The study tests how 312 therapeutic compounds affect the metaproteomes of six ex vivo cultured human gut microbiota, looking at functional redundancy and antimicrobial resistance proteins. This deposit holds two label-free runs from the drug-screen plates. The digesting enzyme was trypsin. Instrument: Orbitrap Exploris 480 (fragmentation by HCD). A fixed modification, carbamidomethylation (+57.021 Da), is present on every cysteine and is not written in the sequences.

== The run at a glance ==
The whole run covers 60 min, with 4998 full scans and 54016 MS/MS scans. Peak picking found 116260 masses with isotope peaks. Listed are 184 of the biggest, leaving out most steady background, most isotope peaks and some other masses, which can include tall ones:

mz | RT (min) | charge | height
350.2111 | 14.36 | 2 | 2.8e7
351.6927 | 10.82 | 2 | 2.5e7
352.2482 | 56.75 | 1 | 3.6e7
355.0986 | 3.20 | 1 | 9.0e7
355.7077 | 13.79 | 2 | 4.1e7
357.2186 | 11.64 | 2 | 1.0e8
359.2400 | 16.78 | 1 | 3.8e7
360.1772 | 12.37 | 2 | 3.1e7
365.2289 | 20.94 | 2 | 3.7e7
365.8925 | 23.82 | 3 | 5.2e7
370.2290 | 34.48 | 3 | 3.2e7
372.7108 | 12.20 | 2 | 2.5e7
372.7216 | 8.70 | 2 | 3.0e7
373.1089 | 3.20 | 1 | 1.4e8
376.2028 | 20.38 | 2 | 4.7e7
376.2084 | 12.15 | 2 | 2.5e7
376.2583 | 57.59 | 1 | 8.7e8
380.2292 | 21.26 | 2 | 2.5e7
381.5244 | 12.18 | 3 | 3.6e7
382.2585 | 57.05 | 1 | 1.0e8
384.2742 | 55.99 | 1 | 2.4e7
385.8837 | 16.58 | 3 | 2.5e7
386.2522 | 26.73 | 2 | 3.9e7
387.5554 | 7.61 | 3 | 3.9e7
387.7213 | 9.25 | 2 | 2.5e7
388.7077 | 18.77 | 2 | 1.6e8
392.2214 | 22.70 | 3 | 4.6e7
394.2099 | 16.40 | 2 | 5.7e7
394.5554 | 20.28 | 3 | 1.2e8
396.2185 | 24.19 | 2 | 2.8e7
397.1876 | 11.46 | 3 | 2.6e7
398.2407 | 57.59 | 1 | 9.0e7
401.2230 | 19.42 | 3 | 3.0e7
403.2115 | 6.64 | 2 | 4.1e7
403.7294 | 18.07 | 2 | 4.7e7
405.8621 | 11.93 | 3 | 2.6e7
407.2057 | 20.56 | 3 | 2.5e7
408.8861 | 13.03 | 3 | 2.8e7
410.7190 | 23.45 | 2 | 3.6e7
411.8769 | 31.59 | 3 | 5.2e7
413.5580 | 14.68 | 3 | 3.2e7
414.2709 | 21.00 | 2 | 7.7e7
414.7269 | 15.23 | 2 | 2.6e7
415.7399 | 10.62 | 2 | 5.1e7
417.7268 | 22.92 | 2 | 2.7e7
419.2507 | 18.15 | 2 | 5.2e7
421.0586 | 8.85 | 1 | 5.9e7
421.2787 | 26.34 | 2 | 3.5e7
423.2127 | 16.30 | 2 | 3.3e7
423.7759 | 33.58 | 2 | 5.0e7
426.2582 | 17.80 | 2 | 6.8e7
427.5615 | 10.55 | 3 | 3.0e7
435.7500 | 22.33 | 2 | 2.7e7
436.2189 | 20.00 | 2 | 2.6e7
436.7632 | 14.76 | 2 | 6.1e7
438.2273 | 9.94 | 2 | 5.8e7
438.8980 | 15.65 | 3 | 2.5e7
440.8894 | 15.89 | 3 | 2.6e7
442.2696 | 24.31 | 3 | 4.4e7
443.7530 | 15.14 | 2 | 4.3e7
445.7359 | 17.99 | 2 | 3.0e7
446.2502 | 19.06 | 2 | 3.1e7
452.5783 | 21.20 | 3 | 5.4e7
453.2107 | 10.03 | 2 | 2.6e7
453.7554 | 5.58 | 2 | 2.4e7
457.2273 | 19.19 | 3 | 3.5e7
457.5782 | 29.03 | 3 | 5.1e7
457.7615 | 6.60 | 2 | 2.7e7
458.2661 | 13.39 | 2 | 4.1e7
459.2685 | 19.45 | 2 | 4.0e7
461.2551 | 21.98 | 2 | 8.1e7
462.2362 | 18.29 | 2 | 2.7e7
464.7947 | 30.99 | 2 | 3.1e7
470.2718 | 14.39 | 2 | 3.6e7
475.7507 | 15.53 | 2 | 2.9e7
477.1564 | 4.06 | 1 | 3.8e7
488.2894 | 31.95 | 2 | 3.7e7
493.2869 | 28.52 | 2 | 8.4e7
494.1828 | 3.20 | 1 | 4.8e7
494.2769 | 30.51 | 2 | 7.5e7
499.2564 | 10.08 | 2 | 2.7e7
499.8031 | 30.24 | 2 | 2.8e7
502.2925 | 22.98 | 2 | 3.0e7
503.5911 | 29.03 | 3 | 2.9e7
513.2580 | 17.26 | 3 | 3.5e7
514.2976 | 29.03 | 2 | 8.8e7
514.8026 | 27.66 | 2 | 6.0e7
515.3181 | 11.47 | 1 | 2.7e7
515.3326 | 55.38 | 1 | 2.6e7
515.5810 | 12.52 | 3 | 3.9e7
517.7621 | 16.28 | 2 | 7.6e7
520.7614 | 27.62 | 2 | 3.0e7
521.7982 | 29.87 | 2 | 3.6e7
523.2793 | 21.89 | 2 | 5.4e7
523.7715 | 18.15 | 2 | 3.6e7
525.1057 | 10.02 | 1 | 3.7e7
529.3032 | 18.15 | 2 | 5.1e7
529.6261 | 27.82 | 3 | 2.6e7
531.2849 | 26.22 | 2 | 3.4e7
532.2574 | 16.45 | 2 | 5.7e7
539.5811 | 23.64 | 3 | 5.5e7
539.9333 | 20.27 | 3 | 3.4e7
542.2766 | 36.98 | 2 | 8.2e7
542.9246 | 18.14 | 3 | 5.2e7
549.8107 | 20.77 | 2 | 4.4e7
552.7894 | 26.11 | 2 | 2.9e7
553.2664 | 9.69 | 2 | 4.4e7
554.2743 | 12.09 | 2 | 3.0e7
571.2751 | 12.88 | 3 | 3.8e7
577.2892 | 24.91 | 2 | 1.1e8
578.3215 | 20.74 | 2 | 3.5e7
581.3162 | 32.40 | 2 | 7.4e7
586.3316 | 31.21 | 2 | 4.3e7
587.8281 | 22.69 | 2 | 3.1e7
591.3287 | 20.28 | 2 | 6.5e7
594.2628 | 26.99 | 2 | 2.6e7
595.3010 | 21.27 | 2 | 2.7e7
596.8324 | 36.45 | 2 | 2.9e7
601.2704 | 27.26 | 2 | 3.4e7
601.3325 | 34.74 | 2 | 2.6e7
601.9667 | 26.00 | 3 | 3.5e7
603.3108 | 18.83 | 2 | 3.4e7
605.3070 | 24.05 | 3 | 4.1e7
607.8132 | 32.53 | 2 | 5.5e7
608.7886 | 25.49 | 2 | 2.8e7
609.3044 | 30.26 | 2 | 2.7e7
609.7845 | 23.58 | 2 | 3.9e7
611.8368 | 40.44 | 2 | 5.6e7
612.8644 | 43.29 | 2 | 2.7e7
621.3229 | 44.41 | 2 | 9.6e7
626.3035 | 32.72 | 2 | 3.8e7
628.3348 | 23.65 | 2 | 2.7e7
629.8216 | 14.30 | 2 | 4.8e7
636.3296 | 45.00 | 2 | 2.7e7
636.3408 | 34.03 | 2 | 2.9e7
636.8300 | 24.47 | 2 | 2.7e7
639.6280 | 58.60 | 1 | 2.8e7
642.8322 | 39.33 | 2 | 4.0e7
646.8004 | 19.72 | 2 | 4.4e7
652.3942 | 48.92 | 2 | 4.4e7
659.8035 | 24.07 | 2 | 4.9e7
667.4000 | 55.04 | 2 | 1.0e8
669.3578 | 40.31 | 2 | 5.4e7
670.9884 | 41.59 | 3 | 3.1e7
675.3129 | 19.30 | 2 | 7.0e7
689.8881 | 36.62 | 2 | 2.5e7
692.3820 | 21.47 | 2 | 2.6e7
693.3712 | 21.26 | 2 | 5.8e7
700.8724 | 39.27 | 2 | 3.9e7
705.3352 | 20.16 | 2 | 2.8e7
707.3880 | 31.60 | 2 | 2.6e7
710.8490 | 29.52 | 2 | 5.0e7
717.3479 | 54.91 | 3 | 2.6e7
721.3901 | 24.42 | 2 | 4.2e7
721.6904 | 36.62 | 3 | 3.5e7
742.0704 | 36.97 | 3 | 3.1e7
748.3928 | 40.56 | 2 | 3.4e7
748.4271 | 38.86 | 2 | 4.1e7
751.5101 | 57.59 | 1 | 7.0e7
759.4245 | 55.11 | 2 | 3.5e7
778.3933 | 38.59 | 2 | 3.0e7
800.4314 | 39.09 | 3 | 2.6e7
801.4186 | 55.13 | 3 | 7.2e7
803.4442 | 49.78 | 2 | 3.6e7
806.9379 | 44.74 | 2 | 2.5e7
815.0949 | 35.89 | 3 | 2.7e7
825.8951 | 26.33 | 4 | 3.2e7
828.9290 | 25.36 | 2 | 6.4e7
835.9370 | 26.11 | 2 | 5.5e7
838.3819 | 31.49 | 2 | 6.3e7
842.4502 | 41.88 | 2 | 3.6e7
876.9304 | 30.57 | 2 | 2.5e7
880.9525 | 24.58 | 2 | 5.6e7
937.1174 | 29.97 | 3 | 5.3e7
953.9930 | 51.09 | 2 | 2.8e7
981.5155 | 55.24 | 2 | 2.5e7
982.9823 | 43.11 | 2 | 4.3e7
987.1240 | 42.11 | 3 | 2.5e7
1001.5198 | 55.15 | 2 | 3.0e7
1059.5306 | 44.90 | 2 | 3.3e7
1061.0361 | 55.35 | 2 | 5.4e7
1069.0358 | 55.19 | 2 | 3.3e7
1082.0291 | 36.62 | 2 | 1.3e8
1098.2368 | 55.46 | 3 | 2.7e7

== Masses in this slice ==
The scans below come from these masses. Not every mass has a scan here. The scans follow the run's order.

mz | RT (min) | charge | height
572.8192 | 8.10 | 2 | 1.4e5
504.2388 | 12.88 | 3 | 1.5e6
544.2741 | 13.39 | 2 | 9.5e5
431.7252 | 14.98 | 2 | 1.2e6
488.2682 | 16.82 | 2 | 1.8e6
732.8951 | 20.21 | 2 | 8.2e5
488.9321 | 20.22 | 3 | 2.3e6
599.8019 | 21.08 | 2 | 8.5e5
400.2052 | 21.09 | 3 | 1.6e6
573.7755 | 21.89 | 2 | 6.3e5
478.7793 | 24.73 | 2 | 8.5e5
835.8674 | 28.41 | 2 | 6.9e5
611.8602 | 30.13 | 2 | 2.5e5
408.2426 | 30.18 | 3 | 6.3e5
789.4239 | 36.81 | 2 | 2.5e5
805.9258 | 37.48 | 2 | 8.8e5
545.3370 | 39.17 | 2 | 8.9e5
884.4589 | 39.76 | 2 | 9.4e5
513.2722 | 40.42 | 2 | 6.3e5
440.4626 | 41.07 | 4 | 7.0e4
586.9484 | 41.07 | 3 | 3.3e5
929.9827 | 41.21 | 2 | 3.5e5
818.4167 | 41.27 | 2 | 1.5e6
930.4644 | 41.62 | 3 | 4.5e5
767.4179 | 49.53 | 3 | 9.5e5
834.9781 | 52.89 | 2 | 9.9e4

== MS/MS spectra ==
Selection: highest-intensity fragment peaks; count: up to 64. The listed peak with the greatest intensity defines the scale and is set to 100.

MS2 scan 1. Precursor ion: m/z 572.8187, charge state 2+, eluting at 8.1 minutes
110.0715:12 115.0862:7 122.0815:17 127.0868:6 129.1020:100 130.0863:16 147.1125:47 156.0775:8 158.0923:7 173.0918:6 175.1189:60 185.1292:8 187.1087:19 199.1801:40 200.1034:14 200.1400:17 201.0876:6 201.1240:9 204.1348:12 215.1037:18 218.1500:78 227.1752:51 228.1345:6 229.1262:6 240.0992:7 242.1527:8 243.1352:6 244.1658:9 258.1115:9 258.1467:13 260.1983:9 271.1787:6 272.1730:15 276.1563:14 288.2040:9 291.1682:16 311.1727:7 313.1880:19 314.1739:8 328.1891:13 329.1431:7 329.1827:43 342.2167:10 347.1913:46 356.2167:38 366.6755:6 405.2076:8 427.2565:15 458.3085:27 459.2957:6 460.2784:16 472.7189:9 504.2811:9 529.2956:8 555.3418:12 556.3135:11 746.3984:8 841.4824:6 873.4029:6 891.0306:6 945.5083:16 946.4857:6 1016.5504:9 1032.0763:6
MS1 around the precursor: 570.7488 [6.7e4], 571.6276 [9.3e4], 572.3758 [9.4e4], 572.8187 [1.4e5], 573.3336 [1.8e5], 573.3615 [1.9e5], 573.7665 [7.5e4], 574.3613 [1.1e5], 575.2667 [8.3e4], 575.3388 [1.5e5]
Candidate: KAAQEIVNSGK 99%
Fragment matches: y1 (147.1125) | y2 (204.1348) | y3 (291.1682) | y4 (405.2076) | y5 (504.2811) | y7 (746.3984) | y9 (945.5083) | y10 (1016.5504) | b2 (200.1400) | b3 (271.1787) | y1-H2O (129.1020) | y1-NH3 (130.0863) | y2-NH3 (187.1087)

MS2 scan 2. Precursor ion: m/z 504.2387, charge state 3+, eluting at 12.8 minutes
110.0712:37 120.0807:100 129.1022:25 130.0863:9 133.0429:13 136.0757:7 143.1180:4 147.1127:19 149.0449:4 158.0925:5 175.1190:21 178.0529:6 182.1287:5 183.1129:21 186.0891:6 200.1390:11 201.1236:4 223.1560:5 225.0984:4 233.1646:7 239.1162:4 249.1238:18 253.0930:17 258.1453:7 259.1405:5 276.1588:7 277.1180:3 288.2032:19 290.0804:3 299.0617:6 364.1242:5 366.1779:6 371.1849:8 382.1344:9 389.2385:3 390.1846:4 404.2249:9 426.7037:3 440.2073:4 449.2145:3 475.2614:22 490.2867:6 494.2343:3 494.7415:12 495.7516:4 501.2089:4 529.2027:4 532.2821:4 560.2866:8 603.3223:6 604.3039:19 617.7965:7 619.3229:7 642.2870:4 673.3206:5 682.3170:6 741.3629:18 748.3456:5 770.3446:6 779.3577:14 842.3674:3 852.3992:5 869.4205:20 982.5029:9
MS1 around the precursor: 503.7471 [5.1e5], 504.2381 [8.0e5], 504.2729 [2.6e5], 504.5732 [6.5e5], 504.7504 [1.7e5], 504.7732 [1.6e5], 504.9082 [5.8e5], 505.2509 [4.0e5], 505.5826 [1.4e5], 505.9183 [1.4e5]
Candidate: no reliable match

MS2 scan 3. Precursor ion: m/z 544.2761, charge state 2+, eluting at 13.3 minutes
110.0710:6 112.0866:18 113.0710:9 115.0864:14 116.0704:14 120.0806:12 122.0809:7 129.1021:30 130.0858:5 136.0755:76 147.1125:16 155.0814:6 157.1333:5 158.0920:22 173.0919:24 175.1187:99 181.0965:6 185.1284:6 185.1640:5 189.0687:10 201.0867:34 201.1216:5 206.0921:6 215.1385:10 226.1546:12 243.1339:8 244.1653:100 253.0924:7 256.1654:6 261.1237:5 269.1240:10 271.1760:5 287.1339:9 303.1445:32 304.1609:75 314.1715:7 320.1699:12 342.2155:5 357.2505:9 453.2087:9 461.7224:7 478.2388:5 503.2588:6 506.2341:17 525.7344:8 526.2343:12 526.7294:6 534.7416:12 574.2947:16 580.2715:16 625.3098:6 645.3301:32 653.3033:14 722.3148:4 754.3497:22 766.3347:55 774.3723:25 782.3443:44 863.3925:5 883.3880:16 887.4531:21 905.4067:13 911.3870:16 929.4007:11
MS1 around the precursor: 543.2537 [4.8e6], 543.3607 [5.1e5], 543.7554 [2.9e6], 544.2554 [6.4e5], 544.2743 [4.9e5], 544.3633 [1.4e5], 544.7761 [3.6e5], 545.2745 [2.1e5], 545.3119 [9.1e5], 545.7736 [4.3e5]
Candidate: AELEAAQAER 90%
Fragment matches: y1 (175.1187) | y2 (304.1609) | y4 (503.2588) | y5 (574.2947) | y6 (645.3301) | y7 (774.3723) | y8 (887.4531) | b2 (201.0867) | b3 (314.1715) | y1-NH3 (158.0920) | y2-NH3 (287.1339) | a2 (173.0919) | immonium R-NH3 (112.0866)
Likely interfering peptide: YRGEFEER (2+), giving b2 (320.1699) | b4 (506.2341) | y4 (580.2715) | b5 (653.3033) | y6 (766.3347) | b6 (782.3443) | b7 (911.3870)

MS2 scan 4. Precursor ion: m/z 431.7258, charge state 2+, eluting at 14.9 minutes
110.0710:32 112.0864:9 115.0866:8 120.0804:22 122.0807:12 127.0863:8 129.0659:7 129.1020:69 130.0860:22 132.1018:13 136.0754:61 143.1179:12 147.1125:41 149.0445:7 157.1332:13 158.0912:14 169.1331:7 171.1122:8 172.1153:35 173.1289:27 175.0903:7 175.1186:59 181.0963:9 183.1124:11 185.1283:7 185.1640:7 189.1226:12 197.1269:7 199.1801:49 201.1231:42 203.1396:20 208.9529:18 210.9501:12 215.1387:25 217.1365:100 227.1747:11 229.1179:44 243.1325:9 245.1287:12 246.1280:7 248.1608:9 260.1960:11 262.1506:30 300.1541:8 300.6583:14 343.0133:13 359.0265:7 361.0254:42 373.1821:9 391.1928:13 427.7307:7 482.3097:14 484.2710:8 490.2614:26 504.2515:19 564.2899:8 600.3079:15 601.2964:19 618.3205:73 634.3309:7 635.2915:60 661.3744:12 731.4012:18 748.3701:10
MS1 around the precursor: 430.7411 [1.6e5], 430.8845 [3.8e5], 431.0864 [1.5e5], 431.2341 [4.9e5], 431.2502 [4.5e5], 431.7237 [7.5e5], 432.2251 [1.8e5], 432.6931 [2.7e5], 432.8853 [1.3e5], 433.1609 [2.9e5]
Candidate: MIQVESR 99%
Fragment matches: y1 (175.1186) | y2 (262.1506) | y3 (391.1928) | y4 (490.2614) | y5 (618.3205) | y6 (731.4012) | b2 (245.1287) | b5 (601.2964) | y1-NH3 (158.0912) | y3-H2O (373.1821) | y5-H2O (600.3079) | y5-H2O(2+) (300.6583) | a2 (217.1365) | immonium R-NH3 (112.0864)

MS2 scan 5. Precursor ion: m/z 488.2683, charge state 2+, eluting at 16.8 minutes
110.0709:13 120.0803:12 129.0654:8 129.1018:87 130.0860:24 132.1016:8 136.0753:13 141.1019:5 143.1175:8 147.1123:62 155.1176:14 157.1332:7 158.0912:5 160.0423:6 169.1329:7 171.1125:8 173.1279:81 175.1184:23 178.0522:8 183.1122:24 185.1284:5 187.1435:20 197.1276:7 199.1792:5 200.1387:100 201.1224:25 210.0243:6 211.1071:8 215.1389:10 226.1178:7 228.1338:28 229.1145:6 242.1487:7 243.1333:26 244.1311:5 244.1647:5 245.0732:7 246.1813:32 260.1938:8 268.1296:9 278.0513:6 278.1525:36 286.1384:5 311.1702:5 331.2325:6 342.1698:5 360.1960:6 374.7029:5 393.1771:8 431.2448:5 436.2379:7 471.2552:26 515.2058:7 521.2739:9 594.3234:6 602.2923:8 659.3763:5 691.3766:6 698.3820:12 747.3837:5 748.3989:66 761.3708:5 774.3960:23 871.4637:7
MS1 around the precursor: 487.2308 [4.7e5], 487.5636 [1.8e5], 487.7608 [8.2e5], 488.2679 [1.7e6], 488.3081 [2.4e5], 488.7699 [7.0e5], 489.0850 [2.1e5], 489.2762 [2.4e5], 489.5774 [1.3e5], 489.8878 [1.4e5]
Candidate: NLGGIKDMK 99%
Fragment matches: y1 (147.1123) | y2 (278.1525) | y3 (393.1771) | y4 (521.2739) | y6 (691.3766) | y7 (748.3989) | y7(2+) (374.7029) | y8(2+) (431.2448) | b2 (228.1338) | b7 (698.3820) | y1-H2O (129.1018) | y1-NH3 (130.0860) | b2-NH3 (211.1071) | b3-NH3 (268.1296) | a2 (200.1387)

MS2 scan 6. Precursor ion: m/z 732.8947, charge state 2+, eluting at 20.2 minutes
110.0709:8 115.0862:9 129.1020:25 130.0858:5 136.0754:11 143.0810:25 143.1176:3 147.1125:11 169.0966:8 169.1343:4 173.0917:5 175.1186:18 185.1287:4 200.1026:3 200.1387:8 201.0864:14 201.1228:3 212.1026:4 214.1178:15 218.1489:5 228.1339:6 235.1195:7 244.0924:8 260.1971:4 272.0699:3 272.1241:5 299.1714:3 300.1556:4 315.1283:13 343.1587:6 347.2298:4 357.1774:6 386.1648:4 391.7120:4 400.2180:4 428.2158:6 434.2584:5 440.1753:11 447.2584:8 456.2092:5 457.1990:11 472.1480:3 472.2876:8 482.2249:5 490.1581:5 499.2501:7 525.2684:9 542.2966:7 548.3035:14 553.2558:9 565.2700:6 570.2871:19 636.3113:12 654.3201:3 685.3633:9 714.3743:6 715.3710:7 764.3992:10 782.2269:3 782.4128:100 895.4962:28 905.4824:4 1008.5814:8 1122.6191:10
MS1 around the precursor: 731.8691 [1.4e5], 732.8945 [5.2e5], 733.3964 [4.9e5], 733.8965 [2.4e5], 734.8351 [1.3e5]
Candidate: AAAENIIPHTTGAAK 99%
Fragment matches: y1 (147.1125) | y2 (218.1489) | y5 (447.2584) | y6 (548.3035) | y7 (685.3633) | y8 (782.4128) | y8(2+) (391.7120) | y9 (895.4962) | y10 (1008.5814) | y11 (1122.6191) | b2 (143.0810) | b3 (214.1178) | b4 (343.1587) | b5 (457.1990) | b6 (570.2871) | y1-H2O (129.1020) | y1-NH3 (130.0858) | y2-H2O (200.1387) | y2-NH3 (201.1228) | y8-H2O (764.3992) | b5-NH3 (440.1753) | b6-NH3 (553.2558) | a2 (115.0862) | internal-AE-CO (173.0917) | internal-GAA (200.1026) | internal-AE (201.0864) | internal-NI (228.1339) | internal-PH (235.1195) | internal-EN (244.0924) | internal-AAE (272.1241) | internal-AEN (315.1283) | internal-ENI (357.1774) | internal-AAEN (386.1648) | internal-AENI (428.2158) | internal-PHTTGA (565.2700) | immonium H (110.0709)

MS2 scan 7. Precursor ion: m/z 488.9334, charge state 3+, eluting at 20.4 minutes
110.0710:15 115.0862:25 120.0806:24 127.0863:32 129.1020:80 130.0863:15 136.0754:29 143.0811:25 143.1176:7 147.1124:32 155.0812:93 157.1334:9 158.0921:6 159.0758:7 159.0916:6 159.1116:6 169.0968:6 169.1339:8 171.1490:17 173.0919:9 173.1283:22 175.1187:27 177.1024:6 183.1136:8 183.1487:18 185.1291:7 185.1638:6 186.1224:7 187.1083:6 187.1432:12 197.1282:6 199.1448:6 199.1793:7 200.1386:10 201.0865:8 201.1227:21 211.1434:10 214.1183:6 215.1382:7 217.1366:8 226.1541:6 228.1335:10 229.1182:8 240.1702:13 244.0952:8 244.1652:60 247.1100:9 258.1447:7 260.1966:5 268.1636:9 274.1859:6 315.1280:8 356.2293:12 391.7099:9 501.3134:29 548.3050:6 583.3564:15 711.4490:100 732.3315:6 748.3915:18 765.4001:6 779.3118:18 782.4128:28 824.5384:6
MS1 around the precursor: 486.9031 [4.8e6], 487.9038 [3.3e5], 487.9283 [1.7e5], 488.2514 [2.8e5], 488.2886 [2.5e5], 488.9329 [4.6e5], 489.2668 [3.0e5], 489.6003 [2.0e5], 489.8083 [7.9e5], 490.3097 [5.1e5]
Same neutral mass as scan 6, at another charge and at about the same time. Recurring here: scan 6's b2, b3, y1, y6, y8 and y8(2+).
Candidate: AAAENIIPHTTGAAK 90%
Fragment matches: y1 (147.1124) | y6 (548.3050) | y8 (782.4128) | y8(2+) (391.7099) | b2 (143.0811) | b3 (214.1183) | y1-H2O (129.1020) | y1-NH3 (130.0863) | y2-H2O (200.1386) | y2-NH3 (201.1227) | a2 (115.0862) | a3 (186.1224) | immonium H (110.0710)
Likely interfering peptide: GPIPLPTRK (2+), giving b2 (155.0812) | b3 (268.1636) | y4 (501.3134) | y6 (711.4490) | y7 (824.5384)

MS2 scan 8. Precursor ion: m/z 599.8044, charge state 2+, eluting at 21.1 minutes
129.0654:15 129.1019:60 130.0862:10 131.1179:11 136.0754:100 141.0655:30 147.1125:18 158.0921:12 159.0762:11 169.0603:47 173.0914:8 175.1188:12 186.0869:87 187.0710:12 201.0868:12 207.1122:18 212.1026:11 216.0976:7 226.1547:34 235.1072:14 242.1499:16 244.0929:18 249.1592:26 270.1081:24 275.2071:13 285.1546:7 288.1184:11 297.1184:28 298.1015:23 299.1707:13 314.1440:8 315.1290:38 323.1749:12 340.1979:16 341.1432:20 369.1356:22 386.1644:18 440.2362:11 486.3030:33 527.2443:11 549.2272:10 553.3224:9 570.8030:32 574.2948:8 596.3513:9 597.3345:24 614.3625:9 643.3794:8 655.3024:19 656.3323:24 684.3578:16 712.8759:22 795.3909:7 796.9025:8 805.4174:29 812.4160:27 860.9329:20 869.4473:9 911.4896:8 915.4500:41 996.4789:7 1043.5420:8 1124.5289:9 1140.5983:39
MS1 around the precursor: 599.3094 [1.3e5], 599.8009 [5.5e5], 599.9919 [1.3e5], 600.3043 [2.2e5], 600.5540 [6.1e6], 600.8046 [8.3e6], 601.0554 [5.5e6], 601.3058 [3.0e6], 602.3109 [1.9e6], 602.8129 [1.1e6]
Candidate: DATVQMLGHAR 99%
Fragment matches: y1 (175.1188) | y4 (440.2362) | y5 (553.3224) | y6 (684.3578) | y7 (812.4160) | y8 (911.4896) | b2 (187.0710) | b3 (288.1184) | y1-NH3 (158.0921) | y7-NH3 (795.3909) | b2-H2O (169.0603) | b3-H2O (270.1081) | a2 (159.0762)
Likely interfering peptide: ANEAYLQGQLGNPKGEDQPNKK (4+), giving y1 (147.1125) | b2 (186.0869) | y2 (275.2071) | b3 (315.1290) | b4 (386.1644) | y4 (486.3030) | b5 (549.2272) | y5 (614.3625) | y8 (915.4500) | y9 (1043.5420) | y10 (1140.5983)

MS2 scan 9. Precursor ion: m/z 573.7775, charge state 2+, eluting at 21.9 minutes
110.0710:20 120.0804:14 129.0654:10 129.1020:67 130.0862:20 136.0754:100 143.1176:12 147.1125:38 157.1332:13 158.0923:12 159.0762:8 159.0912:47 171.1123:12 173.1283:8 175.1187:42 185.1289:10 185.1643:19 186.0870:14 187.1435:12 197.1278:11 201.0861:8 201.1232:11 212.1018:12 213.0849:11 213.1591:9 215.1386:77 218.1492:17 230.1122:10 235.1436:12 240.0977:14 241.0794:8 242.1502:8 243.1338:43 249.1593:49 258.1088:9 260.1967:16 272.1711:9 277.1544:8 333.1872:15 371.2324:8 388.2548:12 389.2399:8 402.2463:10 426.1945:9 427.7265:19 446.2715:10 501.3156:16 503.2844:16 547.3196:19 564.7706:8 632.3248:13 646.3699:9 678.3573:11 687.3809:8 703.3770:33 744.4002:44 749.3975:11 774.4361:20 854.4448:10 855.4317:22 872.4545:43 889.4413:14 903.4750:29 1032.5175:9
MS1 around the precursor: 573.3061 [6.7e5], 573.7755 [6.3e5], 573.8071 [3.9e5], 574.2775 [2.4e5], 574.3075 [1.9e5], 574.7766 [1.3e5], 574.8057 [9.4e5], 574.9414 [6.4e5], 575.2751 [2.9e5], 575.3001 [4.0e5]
Candidate: QEWAEN[+0.9840]GLAK 95%
Fragment matches: y1 (147.1125) | y2 (218.1492) | y4 (388.2548) | y5 (503.2844) | y6 (632.3248) | y8 (889.4413) | b2 (258.1088) | y1-H2O (129.1020) | y1-NH3 (130.0862) | y2-NH3 (201.1232) | y4-NH3 (371.2324) | b2-H2O (240.0977) | b2-NH3 (241.0794) | a2 (230.1122) | precursor-H2O(2+) (564.7706) | immonium W (159.0912)

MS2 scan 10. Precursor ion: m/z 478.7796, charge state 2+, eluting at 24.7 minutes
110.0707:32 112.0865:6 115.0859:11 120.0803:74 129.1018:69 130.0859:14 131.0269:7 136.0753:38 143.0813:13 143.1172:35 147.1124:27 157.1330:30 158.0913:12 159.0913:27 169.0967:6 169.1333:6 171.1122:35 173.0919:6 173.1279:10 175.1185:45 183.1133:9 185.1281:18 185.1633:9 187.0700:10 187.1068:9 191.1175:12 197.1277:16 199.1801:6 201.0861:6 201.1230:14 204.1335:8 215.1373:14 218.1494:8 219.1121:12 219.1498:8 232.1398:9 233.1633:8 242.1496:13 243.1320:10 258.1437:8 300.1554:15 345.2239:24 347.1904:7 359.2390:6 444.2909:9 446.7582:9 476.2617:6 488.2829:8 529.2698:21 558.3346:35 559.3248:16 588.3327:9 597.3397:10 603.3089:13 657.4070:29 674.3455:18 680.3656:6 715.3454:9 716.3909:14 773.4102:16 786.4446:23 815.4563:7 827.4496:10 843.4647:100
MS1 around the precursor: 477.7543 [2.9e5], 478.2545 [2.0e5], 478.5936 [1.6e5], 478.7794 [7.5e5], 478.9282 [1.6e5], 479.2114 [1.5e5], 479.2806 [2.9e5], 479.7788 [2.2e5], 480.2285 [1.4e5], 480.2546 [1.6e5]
Candidate: IGEVNVGLR 99%
Fragment matches: y1 (175.1185) | y3 (345.2239) | y4 (444.2909) | y5 (558.3346) | y6 (657.4070) | y7 (786.4446) | y8 (843.4647) | b2 (171.1122) | b3 (300.1554) | y1-NH3 (158.0913) | a2 (143.1172) | immonium R-NH3 (112.0865)

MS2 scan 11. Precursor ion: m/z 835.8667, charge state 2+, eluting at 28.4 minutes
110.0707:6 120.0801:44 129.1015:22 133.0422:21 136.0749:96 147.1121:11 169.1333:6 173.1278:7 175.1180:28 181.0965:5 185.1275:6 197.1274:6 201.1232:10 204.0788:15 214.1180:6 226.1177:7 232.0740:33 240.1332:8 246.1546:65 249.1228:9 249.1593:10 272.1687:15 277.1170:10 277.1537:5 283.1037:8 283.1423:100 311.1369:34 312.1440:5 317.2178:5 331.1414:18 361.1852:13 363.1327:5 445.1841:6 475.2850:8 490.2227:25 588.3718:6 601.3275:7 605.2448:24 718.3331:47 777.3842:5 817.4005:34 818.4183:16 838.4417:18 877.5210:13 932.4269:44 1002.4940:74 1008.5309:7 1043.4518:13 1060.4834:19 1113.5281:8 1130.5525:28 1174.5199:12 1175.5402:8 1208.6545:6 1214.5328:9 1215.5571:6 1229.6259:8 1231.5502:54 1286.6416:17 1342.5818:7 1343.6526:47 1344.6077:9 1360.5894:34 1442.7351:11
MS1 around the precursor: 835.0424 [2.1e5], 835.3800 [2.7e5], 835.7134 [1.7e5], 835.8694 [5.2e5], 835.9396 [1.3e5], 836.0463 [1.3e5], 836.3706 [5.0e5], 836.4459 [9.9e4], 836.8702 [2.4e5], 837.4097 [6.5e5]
Candidate: YFEGNQDVLDEDAR 99%
Fragment matches: y1 (175.1180) | y2 (246.1546) | y3 (361.1852) | y4 (490.2227) | y5 (605.2448) | y6 (718.3331) | y7 (817.4005) | y8 (932.4269) | y9 (1060.4834) | y10 (1174.5199) | y11 (1231.5502) | y12 (1360.5894) | b2 (311.1369) | y9-NH3 (1043.4518) | y12-H2O (1342.5818) | a2 (283.1423) | internal-FE-CO (249.1228) | internal-FE (277.1170) | immonium F (120.0801) | immonium Y (136.0749)

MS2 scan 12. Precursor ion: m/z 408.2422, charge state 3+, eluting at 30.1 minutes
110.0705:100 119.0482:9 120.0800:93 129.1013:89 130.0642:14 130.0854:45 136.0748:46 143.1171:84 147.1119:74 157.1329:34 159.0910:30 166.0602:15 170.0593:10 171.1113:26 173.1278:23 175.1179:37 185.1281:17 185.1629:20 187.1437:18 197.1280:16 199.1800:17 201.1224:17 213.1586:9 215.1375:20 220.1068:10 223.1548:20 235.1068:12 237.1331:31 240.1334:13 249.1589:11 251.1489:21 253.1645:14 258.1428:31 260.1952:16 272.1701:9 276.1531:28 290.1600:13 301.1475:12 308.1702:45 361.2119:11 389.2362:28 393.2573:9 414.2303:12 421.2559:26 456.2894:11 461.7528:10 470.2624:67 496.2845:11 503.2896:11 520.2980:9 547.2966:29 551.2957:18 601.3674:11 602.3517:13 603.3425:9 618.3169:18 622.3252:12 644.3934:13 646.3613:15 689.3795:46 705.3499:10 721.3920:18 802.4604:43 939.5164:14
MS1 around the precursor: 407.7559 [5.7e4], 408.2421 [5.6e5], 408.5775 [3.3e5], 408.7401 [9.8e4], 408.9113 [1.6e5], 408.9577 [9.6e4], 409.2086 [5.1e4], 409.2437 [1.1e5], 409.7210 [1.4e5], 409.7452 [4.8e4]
Candidate: LAVHISNVLEK 99%
Fragment matches: y1 (147.1119) | y2 (276.1531) | y3 (389.2362) | y5 (602.3517) | y6 (689.3795) | y7 (802.4604) | y8 (939.5164) | y8(2+) (470.2624) | b2 (185.1281) | b4 (421.2559) | y1-H2O (129.1013) | y1-NH3 (130.0854) | y2-H2O (258.1428) | y8-NH3(2+) (461.7528) | a2 (157.1329) | a4 (393.2573) | internal-SNV (301.1475) | internal-AVH (308.1702) | internal-ISNV (414.2303) | immonium H (110.0705)

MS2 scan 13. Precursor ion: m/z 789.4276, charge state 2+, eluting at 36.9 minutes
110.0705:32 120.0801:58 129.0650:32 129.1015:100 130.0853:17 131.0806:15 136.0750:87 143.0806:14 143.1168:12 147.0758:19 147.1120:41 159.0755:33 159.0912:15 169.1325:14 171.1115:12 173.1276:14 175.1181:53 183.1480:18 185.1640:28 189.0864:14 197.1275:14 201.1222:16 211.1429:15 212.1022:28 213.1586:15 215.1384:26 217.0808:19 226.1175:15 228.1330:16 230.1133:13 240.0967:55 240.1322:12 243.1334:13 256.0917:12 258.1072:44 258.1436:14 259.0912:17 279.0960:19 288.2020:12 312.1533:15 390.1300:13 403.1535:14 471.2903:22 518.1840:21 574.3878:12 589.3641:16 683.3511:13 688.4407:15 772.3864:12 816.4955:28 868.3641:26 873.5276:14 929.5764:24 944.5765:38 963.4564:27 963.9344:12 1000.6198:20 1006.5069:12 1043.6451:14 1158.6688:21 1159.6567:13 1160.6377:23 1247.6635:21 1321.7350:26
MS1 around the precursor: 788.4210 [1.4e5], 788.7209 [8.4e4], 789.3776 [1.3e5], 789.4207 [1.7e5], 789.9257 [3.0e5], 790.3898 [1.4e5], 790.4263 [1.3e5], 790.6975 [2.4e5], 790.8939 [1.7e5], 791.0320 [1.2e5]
Candidate: AASTSCALQVTSIIR 90%
Fragment matches: y1 (175.1181) | y2 (288.2020) | y5 (589.3641) | y6 (688.4407) | y7 (816.4955) | y8 (929.5764) | y9 (1000.6198) | y10 (1160.6377) | y11 (1247.6635) | b2 (143.0806) | b3 (230.1133) | y4-NH3 (471.2903) | b3-H2O (212.1022)

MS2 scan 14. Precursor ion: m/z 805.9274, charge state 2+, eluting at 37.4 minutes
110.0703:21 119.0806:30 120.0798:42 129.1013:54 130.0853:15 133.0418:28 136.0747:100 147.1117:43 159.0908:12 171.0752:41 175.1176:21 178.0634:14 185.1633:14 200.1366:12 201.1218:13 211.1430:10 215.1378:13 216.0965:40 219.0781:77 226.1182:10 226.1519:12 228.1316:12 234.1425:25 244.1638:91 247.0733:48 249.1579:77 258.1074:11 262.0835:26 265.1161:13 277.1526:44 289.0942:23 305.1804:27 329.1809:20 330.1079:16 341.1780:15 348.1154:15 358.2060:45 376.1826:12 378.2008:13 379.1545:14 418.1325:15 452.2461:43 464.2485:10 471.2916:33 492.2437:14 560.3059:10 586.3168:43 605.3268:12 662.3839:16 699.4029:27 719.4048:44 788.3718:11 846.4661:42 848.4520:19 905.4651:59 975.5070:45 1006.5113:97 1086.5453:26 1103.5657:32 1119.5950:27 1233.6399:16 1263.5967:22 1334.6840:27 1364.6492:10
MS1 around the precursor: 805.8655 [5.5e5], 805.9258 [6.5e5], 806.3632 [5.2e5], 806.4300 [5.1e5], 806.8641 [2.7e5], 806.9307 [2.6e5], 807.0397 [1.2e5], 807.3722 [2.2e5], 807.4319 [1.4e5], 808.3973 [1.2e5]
Candidate: IYTNLTGEGPIFASK 99%
Fragment matches: y1 (147.1117) | y2 (234.1425) | y3 (305.1804) | y4 (452.2461) | y6 (662.3839) | y7 (719.4048) | y8 (848.4520) | y9 (905.4651) | y10 (1006.5113) | y11 (1119.5950) | y11(2+) (560.3059) | y12 (1233.6399) | y13 (1334.6840) | b2 (277.1526) | b3 (378.2008) | b4 (492.2437) | b5 (605.3268) | y1-H2O (129.1013) | y1-NH3 (130.0853) | a2 (249.1579) | a4 (464.2485) | internal-NL-CO (200.1366) | internal-PI (211.1430) | internal-LT (215.1378) | internal-TN (216.0965) | internal-NL (228.1316) | internal-YT (265.1161) | internal-TNL (329.1809) | immonium F (120.0798) | immonium Y (136.0747)
Likely interfering peptide: DMTCQEFIDLNPK (2+), giving y2 (244.1638) | b2 (247.0733) | y3 (358.2060) | y4 (471.2916) | y5 (586.3168) | y6 (699.4029) | y7 (846.4661) | y8 (975.5070) | y9 (1103.5657) | y10 (1263.5967) | y11 (1364.6492)

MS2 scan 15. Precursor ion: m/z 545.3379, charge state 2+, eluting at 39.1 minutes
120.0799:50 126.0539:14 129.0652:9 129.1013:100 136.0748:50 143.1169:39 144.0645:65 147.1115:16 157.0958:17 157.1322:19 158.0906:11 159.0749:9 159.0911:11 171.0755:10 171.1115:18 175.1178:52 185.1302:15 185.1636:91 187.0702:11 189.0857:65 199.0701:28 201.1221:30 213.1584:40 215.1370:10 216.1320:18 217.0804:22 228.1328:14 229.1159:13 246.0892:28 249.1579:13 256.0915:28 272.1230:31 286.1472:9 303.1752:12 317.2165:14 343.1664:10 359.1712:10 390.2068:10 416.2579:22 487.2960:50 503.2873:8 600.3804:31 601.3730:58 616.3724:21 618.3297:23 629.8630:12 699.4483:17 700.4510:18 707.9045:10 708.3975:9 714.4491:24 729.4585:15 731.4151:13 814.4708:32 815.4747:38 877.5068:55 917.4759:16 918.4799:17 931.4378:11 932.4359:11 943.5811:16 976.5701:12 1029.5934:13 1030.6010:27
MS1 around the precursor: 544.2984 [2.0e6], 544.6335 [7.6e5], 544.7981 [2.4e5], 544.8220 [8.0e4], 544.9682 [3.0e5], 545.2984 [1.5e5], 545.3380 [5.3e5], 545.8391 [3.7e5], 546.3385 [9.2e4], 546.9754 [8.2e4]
Candidate: IVYLGNIGLK 99%
Fragment matches: y1 (147.1115) | y3 (317.2165) | y6 (601.3730) | y7 (714.4491) | y8 (877.5068) | y9 (976.5701) | b2 (213.1584) | y1-H2O (129.1013) | a2 (185.1636) | immonium Y (136.0748)

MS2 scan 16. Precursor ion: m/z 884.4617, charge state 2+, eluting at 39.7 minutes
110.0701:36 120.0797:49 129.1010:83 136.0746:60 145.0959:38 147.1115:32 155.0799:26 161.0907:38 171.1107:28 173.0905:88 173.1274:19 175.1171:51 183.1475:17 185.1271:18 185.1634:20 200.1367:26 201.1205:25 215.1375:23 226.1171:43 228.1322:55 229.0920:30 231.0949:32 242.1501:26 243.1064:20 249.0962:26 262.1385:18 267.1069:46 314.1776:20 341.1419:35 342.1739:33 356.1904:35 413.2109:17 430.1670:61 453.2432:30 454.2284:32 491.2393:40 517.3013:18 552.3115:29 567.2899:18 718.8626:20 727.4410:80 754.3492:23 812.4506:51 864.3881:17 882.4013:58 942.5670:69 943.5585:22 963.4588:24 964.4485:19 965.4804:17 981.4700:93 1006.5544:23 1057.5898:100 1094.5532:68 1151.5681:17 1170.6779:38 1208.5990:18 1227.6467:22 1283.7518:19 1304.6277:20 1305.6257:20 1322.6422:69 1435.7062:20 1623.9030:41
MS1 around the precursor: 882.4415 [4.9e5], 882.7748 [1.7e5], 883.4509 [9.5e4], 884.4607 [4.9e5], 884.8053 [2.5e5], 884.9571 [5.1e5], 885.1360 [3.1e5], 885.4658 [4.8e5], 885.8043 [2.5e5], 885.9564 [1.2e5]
Candidate: EHYPNLQVIGGNIATAA 90%
Fragment matches: y2 (161.0907) | y3 (262.1385) | b2 (267.1069) | b3 (430.1670) | b6 (754.3492) | b7 (882.4013) | b8 (981.4700) | b8(2+) (491.2393) | b9 (1094.5532) | b10 (1151.5681) | b11 (1208.5990) | b12 (1322.6422) | b13 (1435.7062) | b2-H2O (249.0962) | b7-H2O (864.3881) | b8-H2O (963.4588) | b8-NH3 (964.4485) | b10-H2O(2+) (567.2899) | b12-H2O (1304.6277) | b12-NH3 (1305.6257) | internal-IGG (228.1322) | internal-GGN (229.0920) | internal-IGGN (342.1739) | internal-NLQ (356.1904) | internal-PNLQ (453.2432) | internal-PNLQV (552.3115) | immonium H (110.0701) | immonium Y (136.0746)

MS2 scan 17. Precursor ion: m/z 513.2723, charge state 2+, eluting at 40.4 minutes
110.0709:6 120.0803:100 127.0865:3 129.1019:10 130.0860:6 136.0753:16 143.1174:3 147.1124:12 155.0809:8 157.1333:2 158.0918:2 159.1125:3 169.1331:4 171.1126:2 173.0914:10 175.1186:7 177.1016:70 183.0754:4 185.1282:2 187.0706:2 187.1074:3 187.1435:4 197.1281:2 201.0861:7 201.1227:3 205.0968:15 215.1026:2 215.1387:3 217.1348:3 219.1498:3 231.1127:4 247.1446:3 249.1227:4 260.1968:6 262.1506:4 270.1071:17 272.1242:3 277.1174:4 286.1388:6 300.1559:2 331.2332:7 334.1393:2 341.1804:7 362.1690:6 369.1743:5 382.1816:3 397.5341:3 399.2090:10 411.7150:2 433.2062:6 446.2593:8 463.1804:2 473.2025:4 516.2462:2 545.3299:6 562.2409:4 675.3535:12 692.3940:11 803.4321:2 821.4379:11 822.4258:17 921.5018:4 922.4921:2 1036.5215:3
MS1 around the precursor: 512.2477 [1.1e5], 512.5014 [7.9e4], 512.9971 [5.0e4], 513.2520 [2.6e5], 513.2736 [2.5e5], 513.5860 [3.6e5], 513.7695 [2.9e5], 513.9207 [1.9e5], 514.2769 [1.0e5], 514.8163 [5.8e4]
Candidate: GFEFVDAIK 90%
Fragment matches: y1 (147.1124) | y2 (260.1968) | y3 (331.2332) | y4 (446.2593) | y5 (545.3299) | y6 (692.3940) | y7 (821.4379) | b2 (205.0968) | b3 (334.1393) | y1-H2O (129.1019) | y1-NH3 (130.0860) | y7-H2O (803.4321) | a2 (177.1016) | internal-AI-CO (157.1333) | internal-AI (185.1282) | internal-DA (187.0706) | internal-VD-CO (187.1074) | internal-VD (215.1026) | internal-FV-CO (219.1498) | internal-FV (247.1446) | internal-FE-CO (249.1227) | internal-FE (277.1174) | internal-VDA (286.1388) | internal-DAI (300.1559) | internal-FVD (362.1690) | internal-FVDA (433.2062) | immonium F (120.0803)
Likely interfering peptide: EAFPGDVFYLHSR (3+), giving y1 (175.1186) | b2 (201.0861) | y2 (262.1506) | y3 (399.2090) | y5 (675.3535) | y6 (822.4258) | y8 (1036.5215)

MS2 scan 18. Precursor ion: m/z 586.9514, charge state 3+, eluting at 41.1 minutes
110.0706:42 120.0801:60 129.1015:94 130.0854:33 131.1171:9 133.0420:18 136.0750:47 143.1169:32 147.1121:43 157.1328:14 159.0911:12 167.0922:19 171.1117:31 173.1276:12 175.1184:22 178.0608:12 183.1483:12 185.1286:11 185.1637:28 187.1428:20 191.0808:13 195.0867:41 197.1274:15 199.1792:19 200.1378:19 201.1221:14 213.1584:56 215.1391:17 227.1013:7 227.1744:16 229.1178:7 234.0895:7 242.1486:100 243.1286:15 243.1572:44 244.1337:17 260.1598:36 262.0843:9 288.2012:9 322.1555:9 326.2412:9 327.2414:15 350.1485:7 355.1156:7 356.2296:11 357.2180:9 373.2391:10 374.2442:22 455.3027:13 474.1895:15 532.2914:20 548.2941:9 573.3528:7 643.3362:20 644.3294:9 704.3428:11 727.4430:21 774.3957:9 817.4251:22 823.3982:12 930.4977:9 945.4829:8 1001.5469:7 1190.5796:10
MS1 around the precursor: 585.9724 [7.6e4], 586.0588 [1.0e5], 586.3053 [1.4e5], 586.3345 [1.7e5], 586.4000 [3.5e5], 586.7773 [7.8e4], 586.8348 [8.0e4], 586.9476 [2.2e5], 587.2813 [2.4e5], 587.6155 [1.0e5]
Candidate: GHCTISDMFHLEAIK 90%
Fragment matches: y1 (147.1121) | y5 (573.3528) | y10 (1190.5796) | b2 (195.0867) | b3 (355.1156) | b3(2+) (178.0608) | y1-H2O (129.1015) | y1-NH3 (130.0854) | y11-H2O(2+) (643.3362) | a2 (167.0922) | immonium H (110.0706) | immonium F (120.0801) | immonium C(cam) (133.0420)
Likely interfering peptide: GLALLDEELAK (2+), giving b2 (171.1117) | b3 (242.1486) | y6 (704.3428) | y7 (817.4251) | y9 (1001.5469)

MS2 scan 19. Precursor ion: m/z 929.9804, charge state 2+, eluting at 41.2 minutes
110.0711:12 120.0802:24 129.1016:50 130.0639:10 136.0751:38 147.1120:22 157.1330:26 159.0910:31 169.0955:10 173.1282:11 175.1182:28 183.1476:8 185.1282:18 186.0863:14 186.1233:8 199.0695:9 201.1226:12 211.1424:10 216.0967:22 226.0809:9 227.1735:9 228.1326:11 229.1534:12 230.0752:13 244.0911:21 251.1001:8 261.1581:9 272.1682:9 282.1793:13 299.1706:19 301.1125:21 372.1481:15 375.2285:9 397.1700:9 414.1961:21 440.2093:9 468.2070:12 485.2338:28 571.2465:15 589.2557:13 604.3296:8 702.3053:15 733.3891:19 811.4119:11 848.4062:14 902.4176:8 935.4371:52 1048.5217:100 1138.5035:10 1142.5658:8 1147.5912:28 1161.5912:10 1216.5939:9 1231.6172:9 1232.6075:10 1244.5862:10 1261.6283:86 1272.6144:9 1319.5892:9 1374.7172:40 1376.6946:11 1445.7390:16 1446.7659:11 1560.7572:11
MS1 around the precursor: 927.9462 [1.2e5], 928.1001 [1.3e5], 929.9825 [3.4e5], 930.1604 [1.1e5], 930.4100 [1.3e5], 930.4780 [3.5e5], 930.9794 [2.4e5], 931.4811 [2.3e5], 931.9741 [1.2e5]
Candidate: ALNDAINVLSDEQTSLR 99%
Fragment matches: y1 (175.1182) | y3 (375.2285) | y5 (604.3296) | y6 (733.3891) | y7 (848.4062) | y8 (935.4371) | y9 (1048.5217) | y10 (1147.5912) | y11 (1261.6283) | y12 (1374.7172) | y13 (1445.7390) | y14 (1560.7572) | b2 (185.1282) | b3 (299.1706) | b4 (414.1961) | b5 (485.2338) | b4-NH3 (397.1700) | b5-NH3 (468.2070) | a2 (157.1330) | internal-LS-CO (173.1282) | internal-LS (201.1226) | internal-LN (228.1326) | internal-ND (230.0752) | internal-NDA (301.1125)

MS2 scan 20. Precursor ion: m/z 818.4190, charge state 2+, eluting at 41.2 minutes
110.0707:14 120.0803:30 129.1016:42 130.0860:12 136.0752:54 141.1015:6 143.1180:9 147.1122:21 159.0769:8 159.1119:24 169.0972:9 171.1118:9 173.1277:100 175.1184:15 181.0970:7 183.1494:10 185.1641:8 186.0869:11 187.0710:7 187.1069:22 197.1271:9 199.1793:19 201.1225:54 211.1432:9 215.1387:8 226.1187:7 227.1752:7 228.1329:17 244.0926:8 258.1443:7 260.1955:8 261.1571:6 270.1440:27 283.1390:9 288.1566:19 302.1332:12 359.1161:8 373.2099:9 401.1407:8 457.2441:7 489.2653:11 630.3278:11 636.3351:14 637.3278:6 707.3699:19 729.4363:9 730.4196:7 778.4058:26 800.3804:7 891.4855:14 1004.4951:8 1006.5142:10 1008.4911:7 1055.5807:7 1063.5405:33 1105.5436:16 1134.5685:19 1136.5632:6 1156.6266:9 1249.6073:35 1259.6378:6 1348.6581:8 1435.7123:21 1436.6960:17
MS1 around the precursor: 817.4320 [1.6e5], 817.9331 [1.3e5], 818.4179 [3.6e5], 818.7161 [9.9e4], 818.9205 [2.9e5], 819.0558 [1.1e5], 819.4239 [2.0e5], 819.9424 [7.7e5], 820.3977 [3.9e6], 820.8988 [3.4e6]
Candidate: TVSVDAGDIAAFNDLK 99%
Fragment matches: y1 (147.1122) | y2 (260.1955) | y4 (489.2653) | y5 (636.3351) | y6 (707.3699) | y7 (778.4058) | y8 (891.4855) | y9 (1006.5142) | y10 (1063.5405) | y11 (1134.5685) | y12 (1249.6073) | y13 (1348.6581) | y14 (1435.7123) | b2 (201.1225) | b3 (288.1566) | y1-H2O (129.1016) | y1-NH3 (130.0860) | b3-H2O (270.1440) | a2 (173.1277) | internal-DA-CO (159.0769) | internal-VS-CO (159.1119) | internal-VS-H2O (169.0972) | internal-DA (187.0710) | internal-VS (187.1069) | internal-DAG (244.0926) | internal-SVD (302.1332) | internal-DAGD (359.1161) | immonium F (120.0803)

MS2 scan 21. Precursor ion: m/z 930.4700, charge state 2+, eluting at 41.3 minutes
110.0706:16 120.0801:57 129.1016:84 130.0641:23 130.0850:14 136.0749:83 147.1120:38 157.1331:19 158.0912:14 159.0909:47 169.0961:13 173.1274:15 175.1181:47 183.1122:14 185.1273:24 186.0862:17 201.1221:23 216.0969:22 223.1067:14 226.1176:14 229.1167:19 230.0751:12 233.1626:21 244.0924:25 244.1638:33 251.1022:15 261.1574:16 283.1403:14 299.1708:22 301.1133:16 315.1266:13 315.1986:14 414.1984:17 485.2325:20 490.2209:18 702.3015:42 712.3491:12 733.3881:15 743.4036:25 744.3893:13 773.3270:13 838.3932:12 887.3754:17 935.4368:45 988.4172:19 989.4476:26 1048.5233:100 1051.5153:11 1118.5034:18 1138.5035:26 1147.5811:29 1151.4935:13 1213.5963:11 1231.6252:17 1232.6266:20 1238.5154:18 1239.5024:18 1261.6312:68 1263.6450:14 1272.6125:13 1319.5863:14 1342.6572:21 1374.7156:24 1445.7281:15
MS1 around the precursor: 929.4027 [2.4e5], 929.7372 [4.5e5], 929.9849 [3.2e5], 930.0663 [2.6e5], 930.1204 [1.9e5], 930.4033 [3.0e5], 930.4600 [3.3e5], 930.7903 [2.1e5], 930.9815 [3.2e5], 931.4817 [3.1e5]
Candidate: ALNDAINVLSDEQTSLR isolated at M+1 90%
Fragment matches: y1 (175.1181) | y6 (733.3881) | y8 (935.4368) | y9 (1048.5233) | y10 (1147.5811) | y11 (1261.6312) | y12 (1374.7156) | b2 (185.1273) | b3 (299.1708) | b4 (414.1984) | b5 (485.2325) | y1-NH3 (158.0912) | a2 (157.1331) | internal-NDA (301.1133)

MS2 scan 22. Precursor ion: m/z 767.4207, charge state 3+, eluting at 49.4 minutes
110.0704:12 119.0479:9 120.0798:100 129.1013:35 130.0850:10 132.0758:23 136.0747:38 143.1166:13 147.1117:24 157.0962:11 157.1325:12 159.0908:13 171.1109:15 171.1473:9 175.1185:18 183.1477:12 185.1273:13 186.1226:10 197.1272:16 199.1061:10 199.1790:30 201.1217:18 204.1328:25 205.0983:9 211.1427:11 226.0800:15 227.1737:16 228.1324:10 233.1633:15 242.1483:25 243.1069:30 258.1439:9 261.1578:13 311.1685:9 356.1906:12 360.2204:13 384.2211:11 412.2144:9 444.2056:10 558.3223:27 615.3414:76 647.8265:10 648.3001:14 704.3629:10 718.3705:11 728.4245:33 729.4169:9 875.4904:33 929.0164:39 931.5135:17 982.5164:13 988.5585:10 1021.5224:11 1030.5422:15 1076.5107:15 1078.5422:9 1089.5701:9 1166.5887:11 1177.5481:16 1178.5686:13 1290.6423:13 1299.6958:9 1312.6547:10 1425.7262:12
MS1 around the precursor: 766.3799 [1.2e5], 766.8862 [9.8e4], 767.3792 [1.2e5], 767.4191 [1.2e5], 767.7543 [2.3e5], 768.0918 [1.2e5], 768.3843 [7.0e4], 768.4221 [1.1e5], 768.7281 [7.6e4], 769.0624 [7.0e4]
Candidate: AGLSDPNRPIGSFLFLGPTGVGK 99%
Fragment matches: y1 (147.1117) | y2 (204.1328) | y4 (360.2204) | y6 (558.3223) | y7 (615.3414) | y8 (728.4245) | y9 (875.4904) | y18(2+) (929.0164) | b3 (242.1483) | b5 (444.2056) | b13 (1312.6547) | b14 (1425.7262) | y1-H2O (129.1013) | y1-NH3 (130.0850) | y2-H2O (186.1226) | b4-H2O (311.1685) | b13-H2O(2+) (647.8265) | b14-H2O(2+) (704.3629) | internal-GL-CO (143.1166) | internal-GV (157.0962) | internal-GL (171.1109) | internal-PI-CO (183.1477) | internal-PT (199.1061) | internal-LS (201.1217) | internal-PI (211.1427) | internal-FL-CO (233.1633) | internal-GLS (258.1439) | internal-FL (261.1578) | internal-PTGVG (412.2144) | immonium F (120.0798)

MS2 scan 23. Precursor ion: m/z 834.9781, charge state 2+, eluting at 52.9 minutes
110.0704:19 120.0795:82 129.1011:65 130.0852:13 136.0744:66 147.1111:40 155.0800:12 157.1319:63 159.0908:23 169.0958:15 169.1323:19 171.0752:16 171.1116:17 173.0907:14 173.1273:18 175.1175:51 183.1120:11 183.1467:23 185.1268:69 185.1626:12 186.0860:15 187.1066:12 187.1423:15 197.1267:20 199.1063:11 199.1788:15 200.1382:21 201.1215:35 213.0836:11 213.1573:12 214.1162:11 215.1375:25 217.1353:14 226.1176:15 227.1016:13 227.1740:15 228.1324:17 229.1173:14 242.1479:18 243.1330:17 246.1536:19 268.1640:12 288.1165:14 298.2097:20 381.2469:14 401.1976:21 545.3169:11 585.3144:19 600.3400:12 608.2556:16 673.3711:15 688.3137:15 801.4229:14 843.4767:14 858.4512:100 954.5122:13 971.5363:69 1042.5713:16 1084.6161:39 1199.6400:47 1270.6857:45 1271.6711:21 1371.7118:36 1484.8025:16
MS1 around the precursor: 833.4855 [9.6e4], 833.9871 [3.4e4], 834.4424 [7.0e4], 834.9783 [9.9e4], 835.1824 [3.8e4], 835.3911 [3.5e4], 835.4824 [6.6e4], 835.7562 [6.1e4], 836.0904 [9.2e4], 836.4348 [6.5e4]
Candidate: AILTADLLGQQWLAR 99%
Fragment matches: y1 (175.1175) | y2 (246.1536) | y4 (545.3169) | y5 (673.3711) | y6 (801.4229) | y7 (858.4512) | y8 (971.5363) | y9 (1084.6161) | y10 (1199.6400) | y11 (1270.6857) | y12 (1371.7118) | y13 (1484.8025) | b2 (185.1268) | b3 (298.2097) | b6 (585.3144) | y8-NH3 (954.5122) | b4-H2O (381.2469) | a2 (157.1319) | internal-TA-H2O (155.0800) | internal-LG (171.1116) | internal-TA (173.0907) | internal-GQ (186.0860) | internal-LT-CO (187.1423) | internal-LT-H2O (197.1267) | internal-IL-CO (199.1788) | internal-DL-CO (201.1215) | internal-LT (215.1375) | internal-IL (227.1740) | internal-DL (229.1173) | internal-TAD (288.1165) | internal-LTAD (401.1976) | immonium W (159.0908)

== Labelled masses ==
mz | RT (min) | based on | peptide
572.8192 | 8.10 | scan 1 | KAAQEIVNSGK
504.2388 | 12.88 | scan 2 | not assigned
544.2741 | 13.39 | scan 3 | AELEAAQAER
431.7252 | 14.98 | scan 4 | MIQVESR
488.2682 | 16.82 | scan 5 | NLGGIKDMK
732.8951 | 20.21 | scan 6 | AAAENIIPHTTGAAK
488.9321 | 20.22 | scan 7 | AAAENIIPHTTGAAK
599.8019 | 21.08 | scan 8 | DATVQMLGHAR
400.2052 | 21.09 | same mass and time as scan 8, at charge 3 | DATVQMLGHAR
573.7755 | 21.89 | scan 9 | QEWAEN[+0.9840]GLAK
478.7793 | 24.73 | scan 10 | IGEVNVGLR
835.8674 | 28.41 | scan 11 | YFEGNQDVLDEDAR
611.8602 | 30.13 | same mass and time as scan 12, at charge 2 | LAVHISNVLEK
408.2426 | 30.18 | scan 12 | LAVHISNVLEK
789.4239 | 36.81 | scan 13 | AASTSCALQVTSIIR
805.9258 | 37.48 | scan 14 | IYTNLTGEGPIFASK
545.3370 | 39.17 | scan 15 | IVYLGNIGLK
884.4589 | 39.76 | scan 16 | EHYPNLQVIGGNIATAA
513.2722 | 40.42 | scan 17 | GFEFVDAIK
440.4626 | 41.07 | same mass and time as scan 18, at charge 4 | GHCTISDMFHLEAIK
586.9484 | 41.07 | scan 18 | GHCTISDMFHLEAIK
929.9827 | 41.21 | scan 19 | ALNDAINVLSDEQTSLR
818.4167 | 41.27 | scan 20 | TVSVDAGDIAAFNDLK
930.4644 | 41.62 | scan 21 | ALNDAINVLSDEQTSLR isolated at M+1
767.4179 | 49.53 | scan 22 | AGLSDPNRPIGSFLFLGPTGVGK
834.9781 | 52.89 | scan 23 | AILTADLLGQQWLAR